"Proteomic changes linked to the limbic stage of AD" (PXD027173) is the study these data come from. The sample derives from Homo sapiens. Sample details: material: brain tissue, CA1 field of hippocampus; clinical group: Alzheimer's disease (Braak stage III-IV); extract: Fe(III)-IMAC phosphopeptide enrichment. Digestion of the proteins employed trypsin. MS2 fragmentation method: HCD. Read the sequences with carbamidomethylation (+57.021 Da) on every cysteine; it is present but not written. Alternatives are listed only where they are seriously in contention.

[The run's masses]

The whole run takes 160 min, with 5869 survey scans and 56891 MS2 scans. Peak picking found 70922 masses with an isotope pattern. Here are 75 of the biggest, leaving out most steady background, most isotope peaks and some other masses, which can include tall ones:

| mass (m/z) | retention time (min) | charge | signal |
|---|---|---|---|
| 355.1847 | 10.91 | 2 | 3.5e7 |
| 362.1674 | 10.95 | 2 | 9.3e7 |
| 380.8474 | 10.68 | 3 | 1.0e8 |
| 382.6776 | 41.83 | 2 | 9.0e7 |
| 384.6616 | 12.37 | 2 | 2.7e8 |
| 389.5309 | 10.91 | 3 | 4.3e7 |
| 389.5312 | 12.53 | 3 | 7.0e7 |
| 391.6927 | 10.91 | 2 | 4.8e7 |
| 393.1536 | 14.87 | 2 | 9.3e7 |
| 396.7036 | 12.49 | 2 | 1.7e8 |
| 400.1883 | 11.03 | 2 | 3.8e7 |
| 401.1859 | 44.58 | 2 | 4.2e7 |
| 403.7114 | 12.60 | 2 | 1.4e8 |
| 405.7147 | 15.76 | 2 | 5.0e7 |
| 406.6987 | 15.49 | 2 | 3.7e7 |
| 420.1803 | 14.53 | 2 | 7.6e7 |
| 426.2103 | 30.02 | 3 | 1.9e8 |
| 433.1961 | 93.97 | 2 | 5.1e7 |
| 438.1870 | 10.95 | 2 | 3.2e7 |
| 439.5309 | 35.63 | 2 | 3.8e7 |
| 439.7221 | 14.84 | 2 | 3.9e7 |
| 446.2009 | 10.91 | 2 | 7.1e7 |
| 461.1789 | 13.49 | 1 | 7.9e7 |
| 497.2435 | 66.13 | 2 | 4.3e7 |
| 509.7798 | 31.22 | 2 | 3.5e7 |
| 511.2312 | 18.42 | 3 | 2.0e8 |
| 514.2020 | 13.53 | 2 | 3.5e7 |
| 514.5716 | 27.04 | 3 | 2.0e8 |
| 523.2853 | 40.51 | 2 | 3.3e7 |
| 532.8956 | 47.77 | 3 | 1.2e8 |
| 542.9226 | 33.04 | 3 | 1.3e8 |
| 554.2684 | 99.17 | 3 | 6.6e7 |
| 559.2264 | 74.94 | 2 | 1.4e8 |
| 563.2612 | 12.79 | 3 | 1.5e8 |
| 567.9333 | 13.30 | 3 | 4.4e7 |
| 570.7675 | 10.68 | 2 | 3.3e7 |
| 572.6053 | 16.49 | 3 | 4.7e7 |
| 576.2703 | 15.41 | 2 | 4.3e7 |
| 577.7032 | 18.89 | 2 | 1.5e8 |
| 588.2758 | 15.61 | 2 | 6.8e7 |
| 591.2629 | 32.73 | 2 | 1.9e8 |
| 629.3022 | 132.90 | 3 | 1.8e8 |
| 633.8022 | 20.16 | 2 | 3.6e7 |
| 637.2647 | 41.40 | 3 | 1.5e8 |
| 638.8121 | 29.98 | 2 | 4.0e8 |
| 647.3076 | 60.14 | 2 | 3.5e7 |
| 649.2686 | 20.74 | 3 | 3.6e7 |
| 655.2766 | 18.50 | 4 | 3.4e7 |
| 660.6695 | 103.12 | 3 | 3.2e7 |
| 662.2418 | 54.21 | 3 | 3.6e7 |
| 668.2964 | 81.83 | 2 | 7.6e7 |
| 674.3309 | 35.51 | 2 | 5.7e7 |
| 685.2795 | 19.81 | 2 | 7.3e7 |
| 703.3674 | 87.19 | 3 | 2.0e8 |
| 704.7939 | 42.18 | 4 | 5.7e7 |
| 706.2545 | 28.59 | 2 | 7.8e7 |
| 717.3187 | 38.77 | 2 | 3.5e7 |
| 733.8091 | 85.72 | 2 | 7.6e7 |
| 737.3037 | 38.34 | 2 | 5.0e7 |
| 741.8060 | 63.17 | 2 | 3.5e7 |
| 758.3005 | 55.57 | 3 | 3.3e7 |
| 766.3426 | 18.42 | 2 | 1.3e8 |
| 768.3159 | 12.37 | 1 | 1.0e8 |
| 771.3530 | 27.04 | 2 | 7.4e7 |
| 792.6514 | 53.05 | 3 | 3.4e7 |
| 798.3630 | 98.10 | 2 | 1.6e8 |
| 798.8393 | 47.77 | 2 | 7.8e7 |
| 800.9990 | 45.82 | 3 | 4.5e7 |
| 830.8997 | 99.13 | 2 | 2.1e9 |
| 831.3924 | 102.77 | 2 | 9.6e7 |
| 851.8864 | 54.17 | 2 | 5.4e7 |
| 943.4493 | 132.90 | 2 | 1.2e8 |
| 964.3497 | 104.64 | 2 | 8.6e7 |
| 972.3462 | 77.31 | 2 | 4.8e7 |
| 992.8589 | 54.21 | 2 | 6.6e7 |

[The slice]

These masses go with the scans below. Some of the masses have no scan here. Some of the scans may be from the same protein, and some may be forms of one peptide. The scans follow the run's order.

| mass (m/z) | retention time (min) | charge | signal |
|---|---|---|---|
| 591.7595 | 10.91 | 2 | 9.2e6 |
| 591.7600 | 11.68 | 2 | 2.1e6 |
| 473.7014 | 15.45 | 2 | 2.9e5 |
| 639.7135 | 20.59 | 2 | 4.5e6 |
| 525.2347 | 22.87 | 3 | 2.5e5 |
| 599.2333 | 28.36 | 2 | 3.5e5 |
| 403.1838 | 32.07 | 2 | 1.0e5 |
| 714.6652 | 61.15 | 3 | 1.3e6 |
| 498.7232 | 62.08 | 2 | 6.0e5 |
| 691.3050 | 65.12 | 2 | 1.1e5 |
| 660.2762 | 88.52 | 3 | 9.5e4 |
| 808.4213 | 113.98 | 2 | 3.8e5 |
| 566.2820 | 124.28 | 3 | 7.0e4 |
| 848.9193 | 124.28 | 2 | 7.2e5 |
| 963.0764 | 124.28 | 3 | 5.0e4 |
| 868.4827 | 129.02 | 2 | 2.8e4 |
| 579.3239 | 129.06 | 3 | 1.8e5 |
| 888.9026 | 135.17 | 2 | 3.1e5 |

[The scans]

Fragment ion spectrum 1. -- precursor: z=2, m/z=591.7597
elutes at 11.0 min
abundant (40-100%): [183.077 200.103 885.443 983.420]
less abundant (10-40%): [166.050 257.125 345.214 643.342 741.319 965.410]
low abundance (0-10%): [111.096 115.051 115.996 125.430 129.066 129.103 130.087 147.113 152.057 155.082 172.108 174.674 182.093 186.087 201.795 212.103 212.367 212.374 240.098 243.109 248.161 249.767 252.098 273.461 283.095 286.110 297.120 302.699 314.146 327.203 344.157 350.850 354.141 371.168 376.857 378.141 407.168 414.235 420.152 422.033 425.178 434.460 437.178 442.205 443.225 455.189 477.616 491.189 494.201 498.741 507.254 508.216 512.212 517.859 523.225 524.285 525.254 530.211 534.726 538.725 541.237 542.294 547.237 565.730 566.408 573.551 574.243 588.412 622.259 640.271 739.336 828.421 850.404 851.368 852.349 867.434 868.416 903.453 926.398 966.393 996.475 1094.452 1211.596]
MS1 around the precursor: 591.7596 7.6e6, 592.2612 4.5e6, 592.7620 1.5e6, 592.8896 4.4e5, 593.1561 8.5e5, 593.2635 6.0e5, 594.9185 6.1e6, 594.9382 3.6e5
Sequences that fit:
1. AQGGQTQS[Phospho]PTK	0.99
Source protein: Adenylyl cyclase-associated protein 2 (CAP2, P40123)
Peak assignments: 115.051 (int GG), 129.103 (y1-H2O), 130.087 (y1-NH3), 147.113 (y1), 172.108 (a2), 182.093 (b2-H2O), 183.077 (b2-NH3), 186.087 (int QG), 200.103 (b2), 240.098 (b3-NH3), 243.109 (int QGG), 248.161 (y2), 257.125 (b3), 297.120 (b4-NH3), 314.146 (b4), 327.203 (y3-H2O), 344.157 (int GGQT), 345.214 (y3), 371.168 (int QGGQ), 414.235 (y4-H3PO4), 425.178 (b5-NH3), 442.205 (b5), 443.225 (y9-H3PO4^2), 455.189 (y8-NH3^2), 494.201 (y4-H2O), 507.254 (y10-H3PO4^2), 512.212 (y4), 542.294 (y5-H3PO4), 547.237 (y10-H2O^2), 622.259 (y5-H2O), 640.271 (y5), 643.342 (y6-H3PO4), 741.319 (y6), 828.421 (y8-H3PO4), 851.368 (y7-H2O), 852.349 (y7-NH3), 885.443 (y9-H3PO4), 926.398 (y8), 965.410 (y9-H2O), 966.393 (y9-NH3), 983.420 (y9), 1094.452 (y10-NH3)

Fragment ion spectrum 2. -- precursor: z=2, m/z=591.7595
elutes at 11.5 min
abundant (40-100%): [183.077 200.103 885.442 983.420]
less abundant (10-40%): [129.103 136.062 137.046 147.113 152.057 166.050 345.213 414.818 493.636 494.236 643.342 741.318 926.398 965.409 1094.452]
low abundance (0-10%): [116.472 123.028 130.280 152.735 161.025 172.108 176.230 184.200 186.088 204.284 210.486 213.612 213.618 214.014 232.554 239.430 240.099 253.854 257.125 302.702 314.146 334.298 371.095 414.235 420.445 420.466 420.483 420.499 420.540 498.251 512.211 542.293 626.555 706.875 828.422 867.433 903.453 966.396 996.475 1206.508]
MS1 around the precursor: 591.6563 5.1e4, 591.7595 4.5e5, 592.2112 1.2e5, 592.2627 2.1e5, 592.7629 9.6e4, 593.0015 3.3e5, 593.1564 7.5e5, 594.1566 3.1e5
Same precursor as scan 1. Recurring here: scan 1's b3, b4, y1, y3, y4, y6, y8 and y9.
Sequences that fit:
1. AQGGQTQS[Phospho]PTK	0.99
Source protein: Adenylyl cyclase-associated protein 2 (CAP2, P40123)
Peak assignments: 129.103 (y1-H2O), 147.113 (y1), 172.108 (a2), 183.077 (b2-NH3), 186.088 (int QG), 200.103 (b2), 240.099 (b3-NH3), 257.125 (b3), 314.146 (b4), 345.213 (y3), 414.235 (y4-H3PO4), 512.211 (y4), 542.293 (y5-H3PO4), 643.342 (y6-H3PO4), 741.318 (y6), 828.422 (y8-H3PO4), 885.442 (y9-H3PO4), 926.398 (y8), 965.409 (y9-H2O), 966.396 (y9-NH3), 983.420 (y9), 1094.452 (y10-NH3)

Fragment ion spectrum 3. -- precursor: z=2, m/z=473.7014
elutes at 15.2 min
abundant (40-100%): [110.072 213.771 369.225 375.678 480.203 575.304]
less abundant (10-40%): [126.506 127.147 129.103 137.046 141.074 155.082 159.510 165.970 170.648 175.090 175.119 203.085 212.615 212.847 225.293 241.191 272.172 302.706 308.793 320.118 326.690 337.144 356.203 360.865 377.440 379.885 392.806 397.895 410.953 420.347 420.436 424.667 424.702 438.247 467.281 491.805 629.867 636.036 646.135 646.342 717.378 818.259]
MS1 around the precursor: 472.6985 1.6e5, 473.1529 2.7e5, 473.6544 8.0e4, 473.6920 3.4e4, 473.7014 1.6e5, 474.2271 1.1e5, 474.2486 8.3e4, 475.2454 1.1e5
Sequences that fit:
1. MAAHS[Phospho]PPR	0.99
Source protein: Protein tweety homolog 2 (TTYH2, Q9BSA4)
Peak assignments: 110.072 (imm. H), 175.090 (a2), 175.119 (y1), 203.085 (b2), 272.172 (y2), 337.144 (y5^2), 369.225 (y3), 438.247 (y4-H3PO4), 480.203 (b5-H3PO4), 575.304 (y5-H3PO4), 646.342 (y6-H3PO4), 717.378 (y7-H3PO4)

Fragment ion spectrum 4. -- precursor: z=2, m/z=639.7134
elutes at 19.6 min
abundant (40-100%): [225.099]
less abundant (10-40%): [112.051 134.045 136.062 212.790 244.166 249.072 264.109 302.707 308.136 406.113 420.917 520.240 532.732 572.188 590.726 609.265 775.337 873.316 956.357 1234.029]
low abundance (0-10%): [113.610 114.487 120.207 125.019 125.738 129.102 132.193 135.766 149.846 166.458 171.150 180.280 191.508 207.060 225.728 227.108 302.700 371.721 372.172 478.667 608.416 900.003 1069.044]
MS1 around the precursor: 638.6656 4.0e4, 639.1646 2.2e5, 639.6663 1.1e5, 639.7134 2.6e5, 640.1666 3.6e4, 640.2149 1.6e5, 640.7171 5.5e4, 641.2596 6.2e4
Sequences that fit:
1. SHT[Phospho]PS[Phospho]PTS[Phospho]PK	0.65
2. another sequence or form	0.35
Source protein: Adenylyl cyclase-associated protein 2 (CAP2, P40123), if the peptide is right
Peak assignments: 129.102 (y1-H2O), 225.099 (b2), 244.166 (y2), 308.136 (b3-H3PO4), 406.113 (b3), 572.188 (b5-H3PO4), 590.726 (precursor-H3PO4^2), 609.265 (y5), 775.337 (y7-H3PO4), 873.316 (y7), 956.357 (y8-H3PO4)

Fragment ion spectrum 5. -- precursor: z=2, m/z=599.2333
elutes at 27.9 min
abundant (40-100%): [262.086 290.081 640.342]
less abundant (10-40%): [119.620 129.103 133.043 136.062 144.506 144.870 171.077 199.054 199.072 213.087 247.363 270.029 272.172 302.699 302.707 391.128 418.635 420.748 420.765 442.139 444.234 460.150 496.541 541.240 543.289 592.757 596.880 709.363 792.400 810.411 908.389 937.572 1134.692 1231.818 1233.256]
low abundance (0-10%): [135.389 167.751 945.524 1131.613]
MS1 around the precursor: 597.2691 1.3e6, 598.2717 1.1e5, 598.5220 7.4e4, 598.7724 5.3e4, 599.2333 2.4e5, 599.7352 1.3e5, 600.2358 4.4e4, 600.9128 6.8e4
Sequences that fit:
1. CETS[Phospho]PPSSPR	0.99
Source protein: Liprin-alpha-4 (PPFIA4, O75335) (or a close relative)
Peak assignments: 133.043 (a1), 262.086 (a2), 272.172 (y2), 290.081 (b2), 391.128 (b3), 460.150 (b4-H3PO4), 543.289 (y5), 640.342 (y6), 709.363 (y7-H3PO4), 810.411 (y8-H3PO4), 908.389 (y8)

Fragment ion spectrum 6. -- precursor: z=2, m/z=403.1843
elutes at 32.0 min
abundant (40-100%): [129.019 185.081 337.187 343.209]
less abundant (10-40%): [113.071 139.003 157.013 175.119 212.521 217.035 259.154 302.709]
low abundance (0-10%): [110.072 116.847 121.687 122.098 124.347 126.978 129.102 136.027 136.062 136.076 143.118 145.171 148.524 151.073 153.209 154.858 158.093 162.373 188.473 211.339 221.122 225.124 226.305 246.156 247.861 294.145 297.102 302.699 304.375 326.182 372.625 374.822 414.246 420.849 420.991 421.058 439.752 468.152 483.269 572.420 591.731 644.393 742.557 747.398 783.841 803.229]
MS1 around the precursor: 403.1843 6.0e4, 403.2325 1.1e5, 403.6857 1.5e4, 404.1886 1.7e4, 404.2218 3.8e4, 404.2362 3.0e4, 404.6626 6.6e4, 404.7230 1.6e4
Sequences that fit: no confident match

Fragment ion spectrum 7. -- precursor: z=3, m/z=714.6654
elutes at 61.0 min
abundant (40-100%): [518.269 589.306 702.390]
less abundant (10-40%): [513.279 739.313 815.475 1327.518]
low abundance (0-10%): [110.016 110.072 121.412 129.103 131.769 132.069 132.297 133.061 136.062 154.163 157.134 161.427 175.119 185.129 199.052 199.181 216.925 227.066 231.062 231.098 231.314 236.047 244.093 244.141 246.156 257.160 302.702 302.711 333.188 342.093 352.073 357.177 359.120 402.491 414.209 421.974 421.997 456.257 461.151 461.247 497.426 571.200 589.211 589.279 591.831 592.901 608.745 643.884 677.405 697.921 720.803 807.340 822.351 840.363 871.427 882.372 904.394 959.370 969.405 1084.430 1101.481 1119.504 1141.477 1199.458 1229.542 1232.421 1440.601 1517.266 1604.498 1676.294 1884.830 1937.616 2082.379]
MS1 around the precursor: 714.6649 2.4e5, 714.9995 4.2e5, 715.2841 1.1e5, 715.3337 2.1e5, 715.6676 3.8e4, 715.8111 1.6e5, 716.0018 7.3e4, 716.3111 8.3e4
Sequences that fit:
1. SRTS[Phospho]VQTEDDQLIAGQSAR	0.65
2. SRT[Phospho]SVQTEDDQLIAGQSAR	0.30
Same sequence; the site is what is uncertain.
Source protein: Catenin alpha-2 (CTNNA2, P26232) (or a close relative)
Peak assignments for the leading candidate: 157.134 (int IA-CO), 175.119 (y1), 185.129 (int IA), 231.062 (int DD), 231.098 (int TE), 244.093 (int DQ), 244.141 (b2), 246.156 (y2), 333.188 (y3), 357.177 (int DQL), 359.120 (int DDQ), 414.209 (b4-H3PO4), 461.151 (int TEDD), 461.247 (y4), 513.279 (b5-H3PO4), 518.269 (y5), 589.306 (y6), 702.390 (y7), 720.803 (b12^2), 739.313 (b6), 815.475 (y8), 822.351 (b7-H2O), 840.363 (b7), 871.427 (b8-H3PO4), 969.405 (b8), 1084.430 (b9), 1101.481 (b10-H3PO4), 1199.458 (b10), 1229.542 (b11-H3PO4), 1327.518 (b11), 1440.601 (b12)

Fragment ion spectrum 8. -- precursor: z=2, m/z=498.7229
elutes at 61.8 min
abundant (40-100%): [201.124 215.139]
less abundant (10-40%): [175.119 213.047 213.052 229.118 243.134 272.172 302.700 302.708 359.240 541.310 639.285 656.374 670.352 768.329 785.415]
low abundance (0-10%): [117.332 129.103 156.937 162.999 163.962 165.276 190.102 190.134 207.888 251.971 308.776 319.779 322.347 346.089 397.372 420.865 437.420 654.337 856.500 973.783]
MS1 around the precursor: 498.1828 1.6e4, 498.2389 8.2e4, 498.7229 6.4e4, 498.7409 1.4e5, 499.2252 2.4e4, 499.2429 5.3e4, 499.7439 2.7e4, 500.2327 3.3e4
Sequences that fit:
1. DLESLS[Phospho]PR	0.65
2. DLES[Phospho]LSPR	0.30
Same sequence; the site is what is uncertain.
Source protein: Protein FAM131B (FAM131B, Q86XD5)
Peak assignments for the leading candidate: 175.119 (y1), 201.124 (a2), 215.139 (int LE-CO), 229.118 (b2), 243.134 (int LE), 272.172 (y2), 541.310 (y5-H3PO4), 639.285 (y5), 670.352 (y6-H3PO4), 768.329 (y6)

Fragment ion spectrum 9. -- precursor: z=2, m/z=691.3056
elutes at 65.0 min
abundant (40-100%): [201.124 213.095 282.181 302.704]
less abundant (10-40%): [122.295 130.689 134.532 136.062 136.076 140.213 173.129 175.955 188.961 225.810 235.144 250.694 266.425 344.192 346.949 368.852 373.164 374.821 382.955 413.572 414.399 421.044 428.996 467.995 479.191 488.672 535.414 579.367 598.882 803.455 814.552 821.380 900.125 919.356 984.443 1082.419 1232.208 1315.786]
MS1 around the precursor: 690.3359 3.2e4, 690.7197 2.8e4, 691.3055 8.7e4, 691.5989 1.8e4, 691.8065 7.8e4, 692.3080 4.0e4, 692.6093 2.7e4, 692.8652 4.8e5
Sequences that fit:
1. ISVYYNEAT[Phospho]GGK	0.90
Source protein: Tubulin beta chain (TUBB, P07437)
Peak assignments: 136.076 (imm. Y), 173.129 (a2), 201.124 (b2), 282.181 (b3-H2O), 344.192 (y4-H3PO4), 821.380 (y8-H3PO4), 919.356 (y8), 984.443 (y9-H3PO4), 1082.419 (y9)

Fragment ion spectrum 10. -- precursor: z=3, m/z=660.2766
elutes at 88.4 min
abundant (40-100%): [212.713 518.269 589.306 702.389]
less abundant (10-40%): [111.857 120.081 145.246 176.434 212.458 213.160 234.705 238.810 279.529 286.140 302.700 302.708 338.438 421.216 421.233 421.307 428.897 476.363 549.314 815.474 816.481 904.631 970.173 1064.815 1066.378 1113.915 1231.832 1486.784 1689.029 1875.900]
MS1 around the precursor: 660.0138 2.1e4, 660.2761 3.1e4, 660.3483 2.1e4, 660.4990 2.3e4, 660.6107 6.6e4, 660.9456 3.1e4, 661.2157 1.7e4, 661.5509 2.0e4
Sequences that fit:
1. T[Phospho]S[Phospho]VQTEDDQLIAGQSAR	0.40
2. TS[Phospho]VQT[Phospho]EDDQLIAGQSAR	0.30
3. T[Phospho]SVQT[Phospho]EDDQLIAGQSAR	0.20
Same sequence; the site is what is uncertain.
Source protein: Catenin alpha-2 (CTNNA2, P26232) (or a close relative)
Peak assignments for the leading candidate: 518.269 (y5), 589.306 (y6), 702.389 (y7), 815.474 (y8), 1066.378 (b9-H3PO4)

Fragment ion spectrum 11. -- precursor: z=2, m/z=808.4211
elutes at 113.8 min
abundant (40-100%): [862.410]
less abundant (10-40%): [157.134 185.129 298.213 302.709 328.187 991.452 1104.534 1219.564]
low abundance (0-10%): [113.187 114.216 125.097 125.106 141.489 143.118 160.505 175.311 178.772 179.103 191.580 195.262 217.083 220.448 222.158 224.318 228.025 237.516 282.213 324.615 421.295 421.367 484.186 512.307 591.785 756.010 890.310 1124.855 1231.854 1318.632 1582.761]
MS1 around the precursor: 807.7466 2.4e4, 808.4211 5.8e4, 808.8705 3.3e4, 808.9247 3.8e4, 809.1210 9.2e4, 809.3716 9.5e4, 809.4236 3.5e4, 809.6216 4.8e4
Sequences that fit:
1. AILVDLEPGTMDSVR	0.90
Source protein: Tubulin beta chain (TUBB, P07437) (or a close relative)
Peak assignments: 157.134 (a2), 185.129 (b2), 298.213 (b3), 328.187 (int LVD), 512.307 (b5), 862.410 (y8), 991.452 (y9), 1104.534 (y10), 1219.564 (y11), 1318.632 (y12)

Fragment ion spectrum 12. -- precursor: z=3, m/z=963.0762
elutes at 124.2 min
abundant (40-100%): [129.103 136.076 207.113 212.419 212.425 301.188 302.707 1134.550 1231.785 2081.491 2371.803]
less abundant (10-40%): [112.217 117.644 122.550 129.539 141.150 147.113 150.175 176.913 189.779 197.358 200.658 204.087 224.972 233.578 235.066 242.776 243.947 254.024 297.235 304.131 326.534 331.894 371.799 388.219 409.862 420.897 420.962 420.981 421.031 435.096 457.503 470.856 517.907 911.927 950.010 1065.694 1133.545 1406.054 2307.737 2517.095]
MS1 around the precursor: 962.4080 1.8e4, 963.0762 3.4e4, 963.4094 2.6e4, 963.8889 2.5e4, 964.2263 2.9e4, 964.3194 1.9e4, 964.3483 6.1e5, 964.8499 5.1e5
Sequences that fit: no peptide assigned

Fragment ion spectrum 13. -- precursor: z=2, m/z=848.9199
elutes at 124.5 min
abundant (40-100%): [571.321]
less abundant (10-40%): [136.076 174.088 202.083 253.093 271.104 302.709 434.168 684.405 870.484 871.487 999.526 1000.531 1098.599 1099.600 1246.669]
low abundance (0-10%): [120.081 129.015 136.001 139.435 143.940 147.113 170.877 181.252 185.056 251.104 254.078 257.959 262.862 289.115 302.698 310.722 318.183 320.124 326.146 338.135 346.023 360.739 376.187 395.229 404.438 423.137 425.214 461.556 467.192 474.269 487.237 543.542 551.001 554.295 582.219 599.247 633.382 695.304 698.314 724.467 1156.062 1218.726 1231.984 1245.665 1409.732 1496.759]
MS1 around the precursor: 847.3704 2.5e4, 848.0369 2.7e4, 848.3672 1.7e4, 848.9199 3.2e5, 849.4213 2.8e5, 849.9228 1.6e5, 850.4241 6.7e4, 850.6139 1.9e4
Sequences that fit:
1. NSSYFVEWIPNNVK	0.99
Source protein: Tubulin beta-4A chain (TUBB4A, P04350) (or a close relative)
Peak assignments: 120.081 (imm. F), 136.076 (imm. Y), 147.113 (y1), 174.088 (a2), 185.056 (b2-NH3), 202.083 (b2), 251.104 (int SY), 271.104 (b3-H2O), 289.115 (b3), 320.124 (int SSY-H2O), 326.146 (int PNN), 338.135 (int SSY), 376.187 (int FVE), 425.214 (int PNNV), 434.168 (b4-H2O), 474.269 (y4), 554.295 (y5-NH3), 571.321 (y5), 582.219 (b5-NH3), 599.247 (b5), 684.405 (y6), 698.314 (b6), 870.484 (y7), 999.526 (y8), 1098.599 (y9), 1099.600 (y9 13C), 1245.665 (y10)

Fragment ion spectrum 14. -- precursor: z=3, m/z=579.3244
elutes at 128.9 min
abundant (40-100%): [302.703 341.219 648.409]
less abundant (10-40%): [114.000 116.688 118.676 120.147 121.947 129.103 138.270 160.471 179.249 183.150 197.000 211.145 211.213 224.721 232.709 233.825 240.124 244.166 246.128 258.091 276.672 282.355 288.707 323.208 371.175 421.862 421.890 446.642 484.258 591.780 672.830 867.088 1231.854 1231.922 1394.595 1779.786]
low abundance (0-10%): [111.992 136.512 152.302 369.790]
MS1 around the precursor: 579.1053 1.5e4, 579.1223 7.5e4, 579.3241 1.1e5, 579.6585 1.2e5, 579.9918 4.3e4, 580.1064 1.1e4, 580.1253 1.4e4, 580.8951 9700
Sequences that fit:
1. LPCLPVKLS[Phospho]PPLPPK	0.90
Source protein: Phosphatase and actin regulator 1 (PHACTR1, Q9C0D0)
Peak assignments: 129.103 (y1-H2O), 183.150 (a2), 211.145 (b2), 244.166 (y2), 323.208 (y3-H2O), 341.219 (y3), 371.175 (b3), 484.258 (b4), 648.409 (y6)

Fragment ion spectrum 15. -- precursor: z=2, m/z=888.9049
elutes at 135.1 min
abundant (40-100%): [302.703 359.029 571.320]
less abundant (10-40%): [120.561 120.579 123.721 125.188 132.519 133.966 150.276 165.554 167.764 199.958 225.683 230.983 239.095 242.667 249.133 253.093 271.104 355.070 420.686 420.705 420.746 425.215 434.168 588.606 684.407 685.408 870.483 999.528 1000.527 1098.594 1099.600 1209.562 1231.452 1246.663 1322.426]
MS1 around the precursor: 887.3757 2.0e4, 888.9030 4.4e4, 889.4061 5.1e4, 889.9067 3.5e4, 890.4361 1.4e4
Against scan 13, this peptide measures about 79.97 Da heavier. Shared peaks include that scan's y5, y6, y7, y8 and y9.
Sequences that fit:
1. NSS[Phospho]YFVEWIPNNVK	0.50
2. NS[Phospho]SYFVEWIPNNVK	0.45
Same sequence; the site is what is uncertain.
Source protein: Tubulin beta-4A chain (TUBB4A, P04350) (or a close relative)
Peak assignments for the leading candidate: 271.104 (b3-H3PO4), 425.215 (int PNNV), 434.168 (b4-H3PO4), 571.320 (y5), 684.407 (y6), 870.483 (y7), 999.528 (y8), 1000.527 (y8 13C), 1098.594 (y9)

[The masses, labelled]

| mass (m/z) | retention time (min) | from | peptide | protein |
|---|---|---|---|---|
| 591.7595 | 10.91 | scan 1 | AQGGQTQS[Phospho]PTK | CAP2 |
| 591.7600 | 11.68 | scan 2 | AQGGQTQS[Phospho]PTK | CAP2 |
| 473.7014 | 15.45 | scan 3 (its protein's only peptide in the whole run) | MAAHS[Phospho]PPR | TTYH2 (rests on one peptide) |
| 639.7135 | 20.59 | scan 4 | SHT[Phospho]PS[Phospho]PTS[Phospho]PK (uncertain) | CAP2, if the peptide is right |
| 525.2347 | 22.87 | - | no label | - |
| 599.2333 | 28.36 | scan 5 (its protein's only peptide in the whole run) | CETS[Phospho]PPSSPR | PPFIA4 (or a close relative) (rests on one peptide) |
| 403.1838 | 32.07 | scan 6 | no label | - |
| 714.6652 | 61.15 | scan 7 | SRTS[Phospho]VQTEDDQLIAGQSAR (site uncertain) | CTNNA2 (or a close relative) |
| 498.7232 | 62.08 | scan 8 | DLESLS[Phospho]PR (site uncertain) | FAM131B |
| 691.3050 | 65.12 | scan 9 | ISVYYNEAT[Phospho]GGK | TUBB |
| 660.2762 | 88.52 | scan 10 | T[Phospho]S[Phospho]VQTEDDQLIAGQSAR (site uncertain) | CTNNA2 (or a close relative) |
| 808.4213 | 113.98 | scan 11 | AILVDLEPGTMDSVR | TUBB (or a close relative) |
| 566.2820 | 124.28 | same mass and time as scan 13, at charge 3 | NSSYFVEWIPNNVK | TUBB4A (or a close relative) |
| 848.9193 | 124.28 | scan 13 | NSSYFVEWIPNNVK | TUBB4A (or a close relative) |
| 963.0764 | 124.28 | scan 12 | no label | - |
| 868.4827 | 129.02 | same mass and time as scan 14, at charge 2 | LPCLPVKLS[Phospho]PPLPPK | PHACTR1 |
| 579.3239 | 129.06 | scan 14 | LPCLPVKLS[Phospho]PPLPPK | PHACTR1 |
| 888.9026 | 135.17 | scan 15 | NSS[Phospho]YFVEWIPNNVK (site uncertain) | TUBB4A (or a close relative) |

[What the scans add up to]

- Scans 7 and 10: 2 peptides of Catenin alpha-2 (CTNNA2, P26232). These scans cover residues 651-669 of its 953 residues. Each could also come from a close relative.
- Scans 9 and 11: 2 peptides of Tubulin beta chain (TUBB, P07437). These scans cover residues 47-58 and 63-77 of its 444 residues. 1 of the peptides could also come from a close relative.